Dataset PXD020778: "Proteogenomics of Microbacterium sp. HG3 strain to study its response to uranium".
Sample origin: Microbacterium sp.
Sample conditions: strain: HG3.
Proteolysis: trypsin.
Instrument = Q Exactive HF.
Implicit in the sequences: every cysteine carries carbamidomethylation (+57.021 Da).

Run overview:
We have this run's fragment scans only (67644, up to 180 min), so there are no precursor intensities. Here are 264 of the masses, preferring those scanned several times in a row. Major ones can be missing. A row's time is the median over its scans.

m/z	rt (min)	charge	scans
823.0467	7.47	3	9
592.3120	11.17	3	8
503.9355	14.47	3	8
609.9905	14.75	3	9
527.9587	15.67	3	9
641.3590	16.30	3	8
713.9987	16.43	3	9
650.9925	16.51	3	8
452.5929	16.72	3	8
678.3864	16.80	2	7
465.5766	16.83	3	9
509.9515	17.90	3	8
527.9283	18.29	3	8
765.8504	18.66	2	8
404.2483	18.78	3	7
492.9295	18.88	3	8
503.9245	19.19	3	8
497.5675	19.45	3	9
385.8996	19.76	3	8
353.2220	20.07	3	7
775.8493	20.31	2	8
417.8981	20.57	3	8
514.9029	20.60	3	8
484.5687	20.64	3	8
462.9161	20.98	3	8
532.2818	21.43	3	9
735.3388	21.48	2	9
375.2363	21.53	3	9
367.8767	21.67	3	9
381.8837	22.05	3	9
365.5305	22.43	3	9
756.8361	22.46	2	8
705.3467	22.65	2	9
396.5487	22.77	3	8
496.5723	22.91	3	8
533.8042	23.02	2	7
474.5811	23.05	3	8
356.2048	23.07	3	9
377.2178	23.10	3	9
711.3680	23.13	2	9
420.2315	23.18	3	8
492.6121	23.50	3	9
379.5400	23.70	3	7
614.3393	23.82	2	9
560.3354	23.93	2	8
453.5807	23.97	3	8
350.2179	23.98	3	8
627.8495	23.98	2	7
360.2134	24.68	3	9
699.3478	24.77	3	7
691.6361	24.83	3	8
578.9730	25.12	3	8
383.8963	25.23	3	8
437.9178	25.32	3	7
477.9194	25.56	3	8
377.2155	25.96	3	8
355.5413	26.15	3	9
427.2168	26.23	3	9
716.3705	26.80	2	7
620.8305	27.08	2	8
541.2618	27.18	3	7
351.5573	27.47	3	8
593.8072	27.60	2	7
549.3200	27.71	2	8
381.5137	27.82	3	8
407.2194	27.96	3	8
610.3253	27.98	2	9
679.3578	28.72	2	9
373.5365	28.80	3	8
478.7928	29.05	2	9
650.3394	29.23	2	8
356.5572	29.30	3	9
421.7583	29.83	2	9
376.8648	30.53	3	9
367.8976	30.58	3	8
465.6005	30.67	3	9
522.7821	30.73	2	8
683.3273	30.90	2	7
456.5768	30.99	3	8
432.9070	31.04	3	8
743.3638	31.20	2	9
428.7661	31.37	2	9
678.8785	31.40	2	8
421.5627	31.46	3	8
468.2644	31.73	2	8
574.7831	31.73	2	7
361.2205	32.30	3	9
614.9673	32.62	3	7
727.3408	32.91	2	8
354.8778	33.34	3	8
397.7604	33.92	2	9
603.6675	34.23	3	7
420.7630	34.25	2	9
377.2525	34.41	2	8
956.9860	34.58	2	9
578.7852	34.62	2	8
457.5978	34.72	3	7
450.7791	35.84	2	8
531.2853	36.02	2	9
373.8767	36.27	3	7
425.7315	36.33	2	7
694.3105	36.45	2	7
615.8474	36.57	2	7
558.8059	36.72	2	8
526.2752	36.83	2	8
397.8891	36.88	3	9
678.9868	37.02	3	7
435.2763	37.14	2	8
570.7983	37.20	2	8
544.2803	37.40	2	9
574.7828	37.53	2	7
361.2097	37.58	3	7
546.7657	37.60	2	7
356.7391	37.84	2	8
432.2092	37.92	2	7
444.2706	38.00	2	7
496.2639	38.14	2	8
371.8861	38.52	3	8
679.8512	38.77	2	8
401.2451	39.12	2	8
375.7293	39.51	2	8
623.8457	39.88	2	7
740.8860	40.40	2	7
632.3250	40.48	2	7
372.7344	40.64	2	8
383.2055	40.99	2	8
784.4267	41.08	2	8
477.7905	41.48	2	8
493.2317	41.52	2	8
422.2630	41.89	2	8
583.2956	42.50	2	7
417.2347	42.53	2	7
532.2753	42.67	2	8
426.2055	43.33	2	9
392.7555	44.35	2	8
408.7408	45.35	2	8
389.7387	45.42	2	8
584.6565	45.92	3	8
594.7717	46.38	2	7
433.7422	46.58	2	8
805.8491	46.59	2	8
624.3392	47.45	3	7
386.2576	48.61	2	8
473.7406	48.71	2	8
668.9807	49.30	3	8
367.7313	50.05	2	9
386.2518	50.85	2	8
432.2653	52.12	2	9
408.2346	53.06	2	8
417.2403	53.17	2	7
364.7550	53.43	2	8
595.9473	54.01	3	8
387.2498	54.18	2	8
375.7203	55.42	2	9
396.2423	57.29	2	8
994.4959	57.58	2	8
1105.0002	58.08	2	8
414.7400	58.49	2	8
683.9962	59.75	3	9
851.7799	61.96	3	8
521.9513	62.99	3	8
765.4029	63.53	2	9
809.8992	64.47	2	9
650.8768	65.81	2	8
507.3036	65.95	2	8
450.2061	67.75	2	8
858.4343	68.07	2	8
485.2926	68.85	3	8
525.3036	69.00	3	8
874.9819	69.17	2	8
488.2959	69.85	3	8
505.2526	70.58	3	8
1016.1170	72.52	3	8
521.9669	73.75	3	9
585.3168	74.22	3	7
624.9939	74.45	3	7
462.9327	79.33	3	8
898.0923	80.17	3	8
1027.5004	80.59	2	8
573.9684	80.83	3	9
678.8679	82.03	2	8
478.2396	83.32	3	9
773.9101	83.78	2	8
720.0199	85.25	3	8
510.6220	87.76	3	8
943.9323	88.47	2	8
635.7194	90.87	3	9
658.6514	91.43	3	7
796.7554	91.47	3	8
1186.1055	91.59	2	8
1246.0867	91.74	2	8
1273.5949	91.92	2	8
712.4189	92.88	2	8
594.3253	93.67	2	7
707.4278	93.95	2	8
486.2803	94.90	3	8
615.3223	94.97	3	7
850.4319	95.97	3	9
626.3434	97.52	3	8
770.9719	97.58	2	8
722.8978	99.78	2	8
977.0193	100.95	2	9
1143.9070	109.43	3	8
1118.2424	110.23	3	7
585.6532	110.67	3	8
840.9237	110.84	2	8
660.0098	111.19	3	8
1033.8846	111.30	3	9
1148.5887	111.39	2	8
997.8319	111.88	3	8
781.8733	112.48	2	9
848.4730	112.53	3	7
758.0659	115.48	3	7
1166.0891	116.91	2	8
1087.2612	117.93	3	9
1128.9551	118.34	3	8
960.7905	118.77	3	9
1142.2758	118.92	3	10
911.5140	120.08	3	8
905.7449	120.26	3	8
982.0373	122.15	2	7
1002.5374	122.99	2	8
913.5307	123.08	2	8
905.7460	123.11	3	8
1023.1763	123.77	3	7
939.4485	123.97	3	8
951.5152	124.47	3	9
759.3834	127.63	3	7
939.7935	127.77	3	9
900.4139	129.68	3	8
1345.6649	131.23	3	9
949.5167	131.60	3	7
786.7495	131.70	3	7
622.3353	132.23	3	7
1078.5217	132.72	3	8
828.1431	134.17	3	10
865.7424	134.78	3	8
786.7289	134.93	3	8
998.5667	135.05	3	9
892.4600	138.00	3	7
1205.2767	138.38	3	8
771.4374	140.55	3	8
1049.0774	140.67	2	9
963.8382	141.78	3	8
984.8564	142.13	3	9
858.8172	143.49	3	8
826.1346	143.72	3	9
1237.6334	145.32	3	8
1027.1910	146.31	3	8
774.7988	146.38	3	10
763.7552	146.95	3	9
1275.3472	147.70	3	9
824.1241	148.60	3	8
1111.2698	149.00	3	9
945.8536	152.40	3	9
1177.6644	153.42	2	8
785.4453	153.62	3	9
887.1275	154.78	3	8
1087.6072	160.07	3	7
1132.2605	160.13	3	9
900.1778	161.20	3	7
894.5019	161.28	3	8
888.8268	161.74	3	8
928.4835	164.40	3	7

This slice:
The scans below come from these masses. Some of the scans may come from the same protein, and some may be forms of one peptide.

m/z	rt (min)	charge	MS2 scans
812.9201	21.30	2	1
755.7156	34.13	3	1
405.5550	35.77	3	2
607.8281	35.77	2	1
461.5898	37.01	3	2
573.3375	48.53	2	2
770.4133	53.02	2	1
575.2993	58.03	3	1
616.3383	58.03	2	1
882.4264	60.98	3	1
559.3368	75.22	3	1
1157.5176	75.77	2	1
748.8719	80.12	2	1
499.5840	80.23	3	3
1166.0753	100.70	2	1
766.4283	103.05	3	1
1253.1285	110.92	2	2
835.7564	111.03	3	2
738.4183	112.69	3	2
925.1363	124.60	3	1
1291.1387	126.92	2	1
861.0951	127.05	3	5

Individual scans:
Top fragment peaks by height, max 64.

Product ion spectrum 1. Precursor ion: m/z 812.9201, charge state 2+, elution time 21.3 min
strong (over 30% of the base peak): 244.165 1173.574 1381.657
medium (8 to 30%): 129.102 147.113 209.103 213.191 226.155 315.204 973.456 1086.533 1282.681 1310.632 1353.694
Best hit: SATRIDEEALSHAPK
Assignment confidence: probable
Ions assigned:
- 129.102: y1-H2O
- 147.113: y1
- 209.103: int HA
- 226.155: y2-H2O
- 244.165: y2
- 315.204: y3
- 973.456: b9
- 1086.533: b10
- 1173.574: b11
- 1310.632: b12
- 1381.657: b13

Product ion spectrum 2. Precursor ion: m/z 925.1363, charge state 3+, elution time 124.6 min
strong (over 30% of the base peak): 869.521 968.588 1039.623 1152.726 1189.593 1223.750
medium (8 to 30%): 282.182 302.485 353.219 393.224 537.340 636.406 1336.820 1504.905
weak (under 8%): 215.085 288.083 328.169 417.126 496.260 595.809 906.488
Best hit: ALDGDEISVLITELDPADERLDAFR
Assignment confidence: uncertain
Ions assigned:
- 393.224: y3
- 906.488: y7
- 1189.593: y10
Probable co-eluting peptide: MTLPAIALAVPVIGQLSR [z=2] - y8 869.521, y9 968.588, y10 1039.623, y12 1223.750

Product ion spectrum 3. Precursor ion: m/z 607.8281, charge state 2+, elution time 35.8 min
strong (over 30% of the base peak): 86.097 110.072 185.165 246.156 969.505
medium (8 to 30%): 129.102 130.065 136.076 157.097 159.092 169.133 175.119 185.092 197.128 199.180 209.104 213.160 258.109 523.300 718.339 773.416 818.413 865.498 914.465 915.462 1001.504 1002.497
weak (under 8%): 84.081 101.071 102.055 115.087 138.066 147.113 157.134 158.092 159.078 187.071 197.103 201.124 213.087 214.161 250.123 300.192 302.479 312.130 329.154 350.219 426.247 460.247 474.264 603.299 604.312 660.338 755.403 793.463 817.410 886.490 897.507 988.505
Best hit: GRDILAEVDAR
Assignment confidence: secure
Ions assigned:
- 86.097: Imm-L/I
- 102.055: Imm-E
- 158.092: y1-NH3
- 159.078: int DA-CO
- 175.119: y1
- 187.071: int DA
- 197.103: b2-NH3
- 246.156: y2
- 312.130: b3-NH3
- 329.154: b3
- 460.247: y4
- 660.338: y6
- 755.403: b7
- 773.416: y7
- 886.490: y8
- 969.505: b9
Probable co-eluting peptide: VLSPVDEEAVR [z=2] - b2 213.160, b3 300.192, y6 718.339, y7 817.410, y8 914.465

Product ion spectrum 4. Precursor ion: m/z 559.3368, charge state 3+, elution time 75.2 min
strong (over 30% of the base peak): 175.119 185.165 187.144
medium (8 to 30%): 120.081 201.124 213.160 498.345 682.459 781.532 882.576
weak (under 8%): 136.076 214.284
Best hit: IVTIGGDHTVALPLLR via the M+1 peak
Assignment confidence: probable
Protein: Agmatinase (speB, A0ACD4B5B4, Microbacterium maritypicum)
Ions assigned:
- 175.119: y1
- 185.165: a2
- 201.124: int VT
- 213.160: b2
- 498.345: y4
- 682.459: y6
- 781.532: y7
- 882.576: y8

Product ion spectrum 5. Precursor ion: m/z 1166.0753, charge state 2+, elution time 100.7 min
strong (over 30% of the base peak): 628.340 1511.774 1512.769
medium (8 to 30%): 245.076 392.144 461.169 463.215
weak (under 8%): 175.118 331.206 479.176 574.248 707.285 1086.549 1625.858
Best hit: DEFSIDIPAGTVIETDPAEGVR
Assignment confidence: probable
Ions assigned:
- 175.118: y1
- 245.076: b2
- 331.206: y3
- 392.144: b3
- 461.169: b4-H2O
- 463.215: int FSID
- 479.176: b4
- 574.248: b5-H2O
- 628.340: y6
- 707.285: b6
- 1086.549: y10
- 1511.774: y15
- 1512.769: y15 M+1

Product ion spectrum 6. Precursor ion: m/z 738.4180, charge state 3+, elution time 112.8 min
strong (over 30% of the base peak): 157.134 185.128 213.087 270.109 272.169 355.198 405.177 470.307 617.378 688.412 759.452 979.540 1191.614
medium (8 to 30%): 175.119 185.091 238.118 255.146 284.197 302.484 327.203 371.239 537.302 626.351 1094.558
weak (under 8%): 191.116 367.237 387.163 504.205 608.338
Best hit: ALVPTGVSIALPDGYAAFVVPR
Assignment confidence: secure
Ions assigned:
- 157.134: a2
- 175.119: y1
- 185.091: int PD-CO
- 185.128: b2
- 213.087: int PD
- 255.146: y2-NH3
- 270.109: int PDG
- 272.169: y2
- 284.197: b3
- 355.198: int VPTG
- 371.239: y3
- 470.307: y4
- 504.205: int PDGYA
- 617.378: y5
- 688.412: y6
- 759.452: y7
- 979.540: y9
- 1094.558: y10
- 1191.614: y11

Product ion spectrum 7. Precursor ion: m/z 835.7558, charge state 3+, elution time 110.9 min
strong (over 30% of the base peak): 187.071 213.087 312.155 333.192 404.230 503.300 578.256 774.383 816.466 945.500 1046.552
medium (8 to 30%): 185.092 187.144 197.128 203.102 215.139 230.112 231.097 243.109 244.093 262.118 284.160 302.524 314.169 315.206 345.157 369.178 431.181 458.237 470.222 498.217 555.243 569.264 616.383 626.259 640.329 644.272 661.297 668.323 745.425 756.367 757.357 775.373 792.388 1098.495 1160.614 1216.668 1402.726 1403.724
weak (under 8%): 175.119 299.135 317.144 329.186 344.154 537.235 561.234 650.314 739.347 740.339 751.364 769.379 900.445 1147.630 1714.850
Best hit: STQNFTLPDVGEGLTEAEIVAWK
Assignment confidence: secure
Protein: Dihydrolipoamide acetyltransferase component of pyruvate dehydrogenase complex (MLI01_03260, A0A4Y4B106, Microbacterium maritypicum)
Ions assigned:
- 185.092: int PD-CO
- 187.071: int GE
- 187.144: int TL-CO
- 197.128: int TL-H2O
- 203.102: int TE-CO
- 213.087: int PD
- 215.139: int TL
- 230.112: int TQ
- 231.097: int TE
- 243.109: int QN
- 244.093: int GEG
- 262.118: int NF
- 299.135: b3-H2O
- 312.155: int PDV
- 314.169: int AEI
- 317.144: b3
- 333.192: y2
- 344.154: int TQN
- 369.178: int PDVG
- 404.230: y3
- 431.181: b4
- 498.217: int PDVGE
- 503.300: y4
- 555.243: int PDVGEG
- 561.234: b5-NH3
- 578.256: b5
- 616.383: y5
- 661.297: b6-H2O
- 745.425: y6
- 774.383: b7-H2O
- 775.373: b7-NH3
- 792.388: b7
- 816.466: y7
- 945.500: y8
- 1046.552: y9
- 1216.668: y11
- 1402.726: y13
- 1403.724: y13 M+1

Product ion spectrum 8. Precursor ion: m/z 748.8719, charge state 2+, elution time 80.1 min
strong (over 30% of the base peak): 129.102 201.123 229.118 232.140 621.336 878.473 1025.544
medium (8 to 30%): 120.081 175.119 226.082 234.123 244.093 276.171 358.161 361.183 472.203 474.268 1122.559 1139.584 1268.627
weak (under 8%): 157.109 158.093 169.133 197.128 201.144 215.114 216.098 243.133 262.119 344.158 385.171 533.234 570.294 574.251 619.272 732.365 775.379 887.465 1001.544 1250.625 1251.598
Best hit: DLENFKEFIEGR
Assignment confidence: secure
Ions assigned:
- 120.081: Imm-F
- 157.109: y1-H2O
- 158.093: y1-NH3
- 175.119: y1
- 201.123: a2
- 215.114: y2-NH3
- 216.098: int EN-CO
- 226.082: int EN-H2O
- 229.118: b2
- 232.140: y2
- 234.123: int NF-CO
- 243.133: int LE
- 244.093: int EN
- 262.119: int NF
- 276.171: int FK
- 344.158: y3-NH3
- 358.161: b3
- 361.183: y3
- 472.203: b4
- 474.268: y4
- 570.294: y9^2
- 619.272: b5
- 621.336: y5
- 732.365: y6-H2O
- 878.473: y7
- 1025.544: y8
- 1122.559: y9-NH3
- 1139.584: y9
- 1250.625: y10-H2O
- 1251.598: y10-NH3
- 1268.627: y10

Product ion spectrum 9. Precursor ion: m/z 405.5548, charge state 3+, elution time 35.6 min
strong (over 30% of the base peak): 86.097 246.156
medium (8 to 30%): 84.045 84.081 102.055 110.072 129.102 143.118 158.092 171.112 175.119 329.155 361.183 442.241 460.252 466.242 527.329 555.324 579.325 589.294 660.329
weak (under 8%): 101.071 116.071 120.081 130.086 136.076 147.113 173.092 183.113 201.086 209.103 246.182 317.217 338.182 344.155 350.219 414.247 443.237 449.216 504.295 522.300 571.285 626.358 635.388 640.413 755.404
The same neutral mass as scan 3, at another charge and at about the same time. Recurring here: that scan's b3, b7, y1, y2, y4 and y6.
Best hit: GRDILAEVDAR
Assignment confidence: secure
Ions assigned:
- 84.045: Imm-E-H2O
- 86.097: Imm-L/I
- 102.055: Imm-E
- 158.092: y1-NH3
- 173.092: int AE-CO
- 175.119: y1
- 201.086: int AE
- 246.156: y2
- 329.155: b3
- 344.155: y3-NH3
- 361.183: y3
- 414.247: a4
- 442.241: b4
- 460.252: y4
- 527.329: a5
- 555.324: b5
- 571.285: y5-H2O
- 589.294: y5
- 626.358: b6
- 660.329: y6
- 755.404: b7
Probable co-eluting peptide: VLHATILQYR [z=3] - y2 338.182, b3 350.219, y3 466.242, b5 522.300, y4 579.325, b6 635.388

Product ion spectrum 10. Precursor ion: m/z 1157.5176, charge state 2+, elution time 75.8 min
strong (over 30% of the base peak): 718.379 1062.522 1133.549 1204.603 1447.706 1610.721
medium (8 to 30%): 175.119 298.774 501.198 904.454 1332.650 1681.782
Best hit: SDASGTNAYDQAAGTWSDEVLR
Assignment confidence: probable
Ions assigned:
- 175.119: y1
- 501.198: b6-H2O
- 718.379: y6
- 904.454: y7
- 1062.522: y9
- 1133.549: y10
- 1204.603: y11
- 1332.650: y12
- 1447.706: y13
- 1610.721: y14
- 1681.782: y15

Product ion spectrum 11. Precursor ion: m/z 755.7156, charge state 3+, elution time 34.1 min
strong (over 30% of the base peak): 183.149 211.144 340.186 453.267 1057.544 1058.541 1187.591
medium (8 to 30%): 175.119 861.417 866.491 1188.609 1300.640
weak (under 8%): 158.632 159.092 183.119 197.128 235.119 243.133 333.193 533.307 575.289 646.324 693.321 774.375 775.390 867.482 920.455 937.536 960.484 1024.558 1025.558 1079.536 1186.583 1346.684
Best hit: KATSSAM(ox)VQSAYSAPHVTVWK
Assignment confidence: probable
Protein: Dihydrolipoamide acetyltransferase component of pyruvate dehydrogenase complex (MLI01_03260, A0A4Y4B106, Microbacterium maritypicum)
Ions assigned:
- 159.092: Imm-W
- 333.193: y2
- 533.307: y4
- 693.321: b7
- 774.375: b8-H2O
- 866.491: y7
- 920.455: b9
- 937.536: y8
- 1024.558: y9

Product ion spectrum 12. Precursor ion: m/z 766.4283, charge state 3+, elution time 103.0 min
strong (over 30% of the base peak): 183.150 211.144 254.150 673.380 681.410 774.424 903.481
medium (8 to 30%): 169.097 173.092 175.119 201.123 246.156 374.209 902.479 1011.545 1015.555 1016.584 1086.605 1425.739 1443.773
Best hit: ATVPIPIYPATSAIQTWQIAR
Assignment confidence: probable
Ions assigned:
- 169.097: int PA
- 173.092: b2
- 175.119: y1
- 183.150: int PI-CO
- 201.123: int TV
- 211.144: int PI
- 246.156: y2
- 254.150: b3-H2O
- 374.209: int PIY
- 673.380: y5
- 774.424: y6
- 902.479: y7
- 1086.605: y9
- 1425.739: y13-NH3

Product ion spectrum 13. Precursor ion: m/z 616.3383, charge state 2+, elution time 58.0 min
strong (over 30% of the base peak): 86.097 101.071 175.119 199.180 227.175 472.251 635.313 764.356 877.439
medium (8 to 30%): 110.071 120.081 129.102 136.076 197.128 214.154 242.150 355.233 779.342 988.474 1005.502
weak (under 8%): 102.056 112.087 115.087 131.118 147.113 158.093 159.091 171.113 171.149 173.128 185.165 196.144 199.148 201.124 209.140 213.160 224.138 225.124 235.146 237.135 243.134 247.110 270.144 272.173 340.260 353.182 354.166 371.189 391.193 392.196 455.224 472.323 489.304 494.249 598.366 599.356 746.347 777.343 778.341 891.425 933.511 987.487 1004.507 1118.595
Best hit: LLQLEYPAER
Assignment confidence: secure
Protein: Glycosyltransferase family 2 protein (F6W70_14230, A0AAD3X2X5, Microbacterium maritypicum)
Ions assigned:
- 86.097: Imm-L/I
- 101.071: Imm-Q
- 102.056: Imm-E
- 112.087: Imm-R-NH3
- 136.076: Imm-Y
- 158.093: y1-NH3
- 175.119: y1
- 199.180: a2
- 214.154: int LQ-CO
- 225.124: int LE-H2O
- 227.175: b2
- 242.150: int LQ
- 243.134: int LE
- 353.182: int QLE-H2O
- 355.233: b3
- 371.189: int QLE
- 455.224: y4-NH3
- 472.251: y4
- 494.249: y8-H2O^2
- 635.313: y5
- 746.347: y6-H2O
- 764.356: y6
- 877.439: y7
- 987.487: y8-H2O
- 988.474: y8-NH3
- 1005.502: y8

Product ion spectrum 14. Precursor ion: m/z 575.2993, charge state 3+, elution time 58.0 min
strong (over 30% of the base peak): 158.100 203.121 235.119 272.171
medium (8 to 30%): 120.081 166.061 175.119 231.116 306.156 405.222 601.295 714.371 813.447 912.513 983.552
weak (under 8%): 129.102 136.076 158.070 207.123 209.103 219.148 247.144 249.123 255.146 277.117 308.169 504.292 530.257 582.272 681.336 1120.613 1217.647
Best hit: MVFEPHAVVLAEEPR
Assignment confidence: secure
Protein: Glycosyltransferase family 2 protein (F6W70_14230, A0AAD3X2X5, Microbacterium maritypicum)
Ions assigned:
- 120.081: Imm-F
- 175.119: y1
- 203.121: a2
- 207.123: int PH-CO
- 209.103: int HA
- 219.148: int VF-CO
- 231.116: b2
- 235.119: int PH
- 247.144: int VF
- 249.123: int FE-CO
- 255.146: y2-NH3
- 272.171: y2
- 277.117: int FE
- 306.156: int PHA
- 308.169: int HAV
- 405.222: int PHAV
- 504.292: int PHAVV
- 530.257: y4
- 601.295: y5
- 714.371: y6
- 813.447: y7
- 912.513: y8
- 983.552: y9
- 1120.613: y10

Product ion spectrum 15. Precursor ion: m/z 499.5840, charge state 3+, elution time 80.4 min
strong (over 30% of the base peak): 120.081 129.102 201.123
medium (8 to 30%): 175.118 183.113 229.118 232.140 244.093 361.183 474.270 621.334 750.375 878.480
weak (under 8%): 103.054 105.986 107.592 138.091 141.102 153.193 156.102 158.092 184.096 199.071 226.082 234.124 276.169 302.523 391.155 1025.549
The same neutral mass as scan 8, at another charge and at about the same time. Recurring here: that scan's b2, y1, y2, y3, y4, y5, y7 and y8.
Best hit: DLENFKEFIEGR
Assignment confidence: secure
Ions assigned:
- 120.081: Imm-F
- 158.092: y1-NH3
- 175.118: y1
- 201.123: a2
- 226.082: int EN-H2O
- 229.118: b2
- 232.140: y2
- 244.093: int EN
- 276.169: int FK
- 361.183: y3
- 474.270: y4
- 621.334: y5
- 750.375: y6
- 878.480: y7
- 1025.549: y8

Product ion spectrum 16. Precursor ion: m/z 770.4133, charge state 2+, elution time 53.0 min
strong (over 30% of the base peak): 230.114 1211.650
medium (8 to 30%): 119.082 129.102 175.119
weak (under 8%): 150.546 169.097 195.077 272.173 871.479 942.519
Best hit: TQVPATAGHLLEFR
Assignment confidence: probable
Protein: PAC2 family protein (PWF71_07655, A0AAJ6AQP2, Microbacterium maritypicum)
Ions assigned:
- 169.097: int PA
- 175.119: y1
- 230.114: b2
- 871.479: y7
- 942.519: y8
- 1211.650: y11

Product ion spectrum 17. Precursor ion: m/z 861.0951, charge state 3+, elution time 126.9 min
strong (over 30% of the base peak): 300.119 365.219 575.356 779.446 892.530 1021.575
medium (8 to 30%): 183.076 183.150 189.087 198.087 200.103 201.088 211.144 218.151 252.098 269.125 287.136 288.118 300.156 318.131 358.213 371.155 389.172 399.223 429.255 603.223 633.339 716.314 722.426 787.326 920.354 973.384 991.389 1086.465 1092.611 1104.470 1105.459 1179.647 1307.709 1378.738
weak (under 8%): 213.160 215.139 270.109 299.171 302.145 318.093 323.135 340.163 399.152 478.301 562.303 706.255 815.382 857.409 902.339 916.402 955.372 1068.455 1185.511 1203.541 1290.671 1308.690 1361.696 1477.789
Best hit: STEASDDVDALVAQSAEIGFPLFAK
Assignment confidence: secure
Ions assigned:
- 183.076: int EA-H2O
- 183.150: int PL-CO
- 189.087: b2
- 200.103: int AQ
- 201.088: int EA
- 211.144: int PL
- 213.160: int LV
- 218.151: y2
- 269.125: int AQS-H2O
- 270.109: int EAS-H2O
- 287.136: int AQS
- 288.118: int EAS
- 299.171: int VAQ
- 300.119: b3-H2O
- 300.156: int DAL
- 318.093: int SDD
- 318.131: b3
- 358.213: int FPL
- 365.219: y3
- 371.155: b4-H2O
- 389.172: b4
- 399.223: int VDAL
- 478.301: y4
- 575.356: y5
- 706.255: b7
- 722.426: y6
- 779.446: y7
- 892.530: y8
- 902.339: b9-H2O
- 920.354: b9
- 973.384: b10-H2O
- 991.389: b10
- 1021.575: y9
- 1086.465: b11-H2O
- 1092.611: y10
- 1104.470: b11
- 1179.647: y11
- 1203.541: b12
- 1290.671: y12-NH3
- 1307.709: y12
- 1378.738: y13

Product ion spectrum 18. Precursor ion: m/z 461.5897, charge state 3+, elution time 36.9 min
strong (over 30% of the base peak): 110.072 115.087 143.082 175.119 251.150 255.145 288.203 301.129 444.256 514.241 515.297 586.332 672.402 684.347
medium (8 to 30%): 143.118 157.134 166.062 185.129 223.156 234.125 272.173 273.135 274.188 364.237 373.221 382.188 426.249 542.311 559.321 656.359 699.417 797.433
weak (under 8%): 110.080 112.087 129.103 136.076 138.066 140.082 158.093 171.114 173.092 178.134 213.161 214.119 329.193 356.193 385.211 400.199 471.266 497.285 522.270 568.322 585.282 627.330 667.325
Best hit: HYVNLGIAAATPR
Assignment confidence: secure
Protein: Dihydrolipoamide acetyltransferase component of pyruvate dehydrogenase complex (MLI01_03260, A0A4Y4B106, Microbacterium maritypicum)
Ions assigned:
- 110.072: Imm-H
- 112.087: Imm-R-NH3
- 115.087: int AA-CO
- 136.076: Imm-Y
- 143.082: int AA
- 143.118: int LG-CO
- 157.134: int IA-CO
- 158.093: y1-NH3
- 171.114: int LG
- 173.092: int AT
- 175.119: y1
- 185.129: int IA
- 214.119: y4-NH3^2
- 255.145: y2-NH3
- 272.173: y2
- 273.135: a2
- 301.129: b2
- 356.193: y3-NH3
- 373.221: y3
- 382.188: b3-H2O
- 400.199: b3
- 426.249: y4-H2O
- 444.256: y4
- 497.285: y5-H2O
- 514.241: b4
- 515.297: y5
- 568.322: y6-H2O
- 586.332: y6
- 627.330: b5
- 667.325: b6-NH3
- 684.347: b6
- 699.417: y7
- 797.433: b7

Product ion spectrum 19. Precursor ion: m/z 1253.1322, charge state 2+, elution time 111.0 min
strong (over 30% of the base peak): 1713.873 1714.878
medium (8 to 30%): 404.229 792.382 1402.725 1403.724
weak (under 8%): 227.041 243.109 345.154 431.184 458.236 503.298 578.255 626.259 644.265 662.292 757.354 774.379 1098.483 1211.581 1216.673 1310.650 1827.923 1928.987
Same neutral mass as scan 7, at another charge and at about the same time. Recurring here: scan 7's b4, b5, b7, y3, y4, y11 and y13.
Best hit: STQNFTLPDVGEGLTEAEIVAWK
Assignment confidence: probable
Protein: Dihydrolipoamide acetyltransferase component of pyruvate dehydrogenase complex (MLI01_03260, A0A4Y4B106, Microbacterium maritypicum)
Ions assigned:
- 404.229: y3
- 431.184: b4
- 503.298: y4
- 578.255: b5
- 774.379: b7-H2O
- 792.382: b7
- 1216.673: y11
- 1402.725: y13
- 1403.724: y13 M+1
- 1713.873: y16

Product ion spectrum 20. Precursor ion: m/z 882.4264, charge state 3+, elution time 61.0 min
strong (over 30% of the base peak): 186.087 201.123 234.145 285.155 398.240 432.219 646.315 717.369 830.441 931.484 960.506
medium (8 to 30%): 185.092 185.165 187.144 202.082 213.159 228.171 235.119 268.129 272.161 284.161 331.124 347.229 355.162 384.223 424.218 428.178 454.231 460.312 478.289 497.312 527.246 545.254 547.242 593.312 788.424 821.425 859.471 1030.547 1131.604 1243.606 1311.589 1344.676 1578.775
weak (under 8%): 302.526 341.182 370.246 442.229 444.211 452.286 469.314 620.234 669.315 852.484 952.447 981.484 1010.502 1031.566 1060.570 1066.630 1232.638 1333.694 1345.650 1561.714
Best hit: no confident match
Some peaks fit a peptide that may have been co-isolated: GQVIVKPGSVTPHTDFEGTAYILSK [z=3] - b2 186.087, y2 234.145, b3 285.155, y3 347.229, b4 398.240, y4 460.312, b5 497.312, y8 852.484, b11 1066.630, y12 1344.676, y14 1578.775

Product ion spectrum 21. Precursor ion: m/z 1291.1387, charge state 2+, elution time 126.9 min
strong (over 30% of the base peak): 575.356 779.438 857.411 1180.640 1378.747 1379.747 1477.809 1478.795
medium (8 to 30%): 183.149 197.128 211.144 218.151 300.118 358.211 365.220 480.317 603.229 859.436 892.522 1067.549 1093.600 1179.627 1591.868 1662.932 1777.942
Same neutral mass as scan 17, at another charge and at about the same time. Recurring here: scan 17's y2, y3, y5, y7, y8, y11 and y13.
Best hit: STEASDDVDALVAQSAEIGFPLFAK
Assignment confidence: probable
Ions assigned:
- 183.149: int PL-CO
- 211.144: int PL
- 218.151: y2
- 300.118: b3-H2O
- 358.211: int FPL
- 365.220: y3
- 575.356: y5
- 779.438: y7
- 892.522: y8
- 1179.627: y11
- 1378.747: y13
- 1379.747: y13 M+1
- 1477.809: y14

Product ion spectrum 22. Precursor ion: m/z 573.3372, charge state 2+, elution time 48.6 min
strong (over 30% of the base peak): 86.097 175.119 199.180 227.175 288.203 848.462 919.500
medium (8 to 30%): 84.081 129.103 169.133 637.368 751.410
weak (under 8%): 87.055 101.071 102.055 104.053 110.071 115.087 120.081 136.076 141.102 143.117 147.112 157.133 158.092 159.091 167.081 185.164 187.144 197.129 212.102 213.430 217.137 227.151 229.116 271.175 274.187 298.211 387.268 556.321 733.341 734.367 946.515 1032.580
Best hit: IIAPNSYIVR
Assignment confidence: secure
Ions assigned:
- 86.097: Imm-L/I
- 87.055: Imm-N
- 136.076: Imm-Y
- 158.092: y1-NH3
- 175.119: y1
- 199.180: a2
- 212.102: int PN
- 227.175: b2
- 274.187: y2
- 298.211: b3
- 387.268: y3
- 637.368: y5
- 751.410: y6
- 848.462: y7
- 919.500: y8
- 1032.580: y9

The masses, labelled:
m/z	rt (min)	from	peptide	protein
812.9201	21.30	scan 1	SATRIDEEALSHAPK	-
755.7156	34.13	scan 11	KATSSAM(ox)VQSAYSAPHVTVWK	Dihydrolipoamide acetyltransferase component of pyruvate dehydrogenase complex (A0A4Y4B106)
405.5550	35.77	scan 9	GRDILAEVDAR	-
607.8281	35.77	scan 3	GRDILAEVDAR	-
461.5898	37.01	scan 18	HYVNLGIAAATPR	Dihydrolipoamide acetyltransferase component of pyruvate dehydrogenase complex (A0A4Y4B106)
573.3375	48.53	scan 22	IIAPNSYIVR	-
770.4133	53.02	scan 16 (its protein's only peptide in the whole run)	TQVPATAGHLLEFR	PAC2 family protein (A0AAJ6AQP2) (rests on one peptide)
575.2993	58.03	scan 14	MVFEPHAVVLAEEPR	Glycosyltransferase family 2 protein (A0AAD3X2X5)
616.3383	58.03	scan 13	LLQLEYPAER	Glycosyltransferase family 2 protein (A0AAD3X2X5)
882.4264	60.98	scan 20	unknown	-
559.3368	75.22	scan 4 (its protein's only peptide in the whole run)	IVTIGGDHTVALPLLR via the M+1 peak	speB (rests on one peptide)
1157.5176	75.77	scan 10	SDASGTNAYDQAAGTWSDEVLR	-
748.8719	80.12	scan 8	DLENFKEFIEGR	-
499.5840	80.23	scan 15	DLENFKEFIEGR	-
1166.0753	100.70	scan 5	DEFSIDIPAGTVIETDPAEGVR	-
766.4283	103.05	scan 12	ATVPIPIYPATSAIQTWQIAR	-
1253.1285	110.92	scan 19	STQNFTLPDVGEGLTEAEIVAWK	Dihydrolipoamide acetyltransferase component of pyruvate dehydrogenase complex (A0A4Y4B106)
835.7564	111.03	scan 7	STQNFTLPDVGEGLTEAEIVAWK	Dihydrolipoamide acetyltransferase component of pyruvate dehydrogenase complex (A0A4Y4B106)
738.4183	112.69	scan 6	ALVPTGVSIALPDGYAAFVVPR	-
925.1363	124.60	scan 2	ALDGDEISVLITELDPADERLDAFR (uncertain)	-
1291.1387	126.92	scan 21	STEASDDVDALVAQSAEIGFPLFAK	-
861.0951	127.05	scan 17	STEASDDVDALVAQSAEIGFPLFAK	-

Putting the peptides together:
- Scans 7, 11, 18 and 19: 3 peptides of Dihydrolipoamide acetyltransferase component of pyruvate dehydrogenase complex (MLI01_03260, A0A4Y4B106, Microbacterium maritypicum). These scans cover residues 2-24, 228-248 and 310-322 of its 448 residues.
- Scans 13 and 14: 2 peptides of Glycosyltransferase family 2 protein (F6W70_14230, A0AAD3X2X5, Microbacterium maritypicum). These scans cover residues 75-84 and 257-271 of its 495 residues.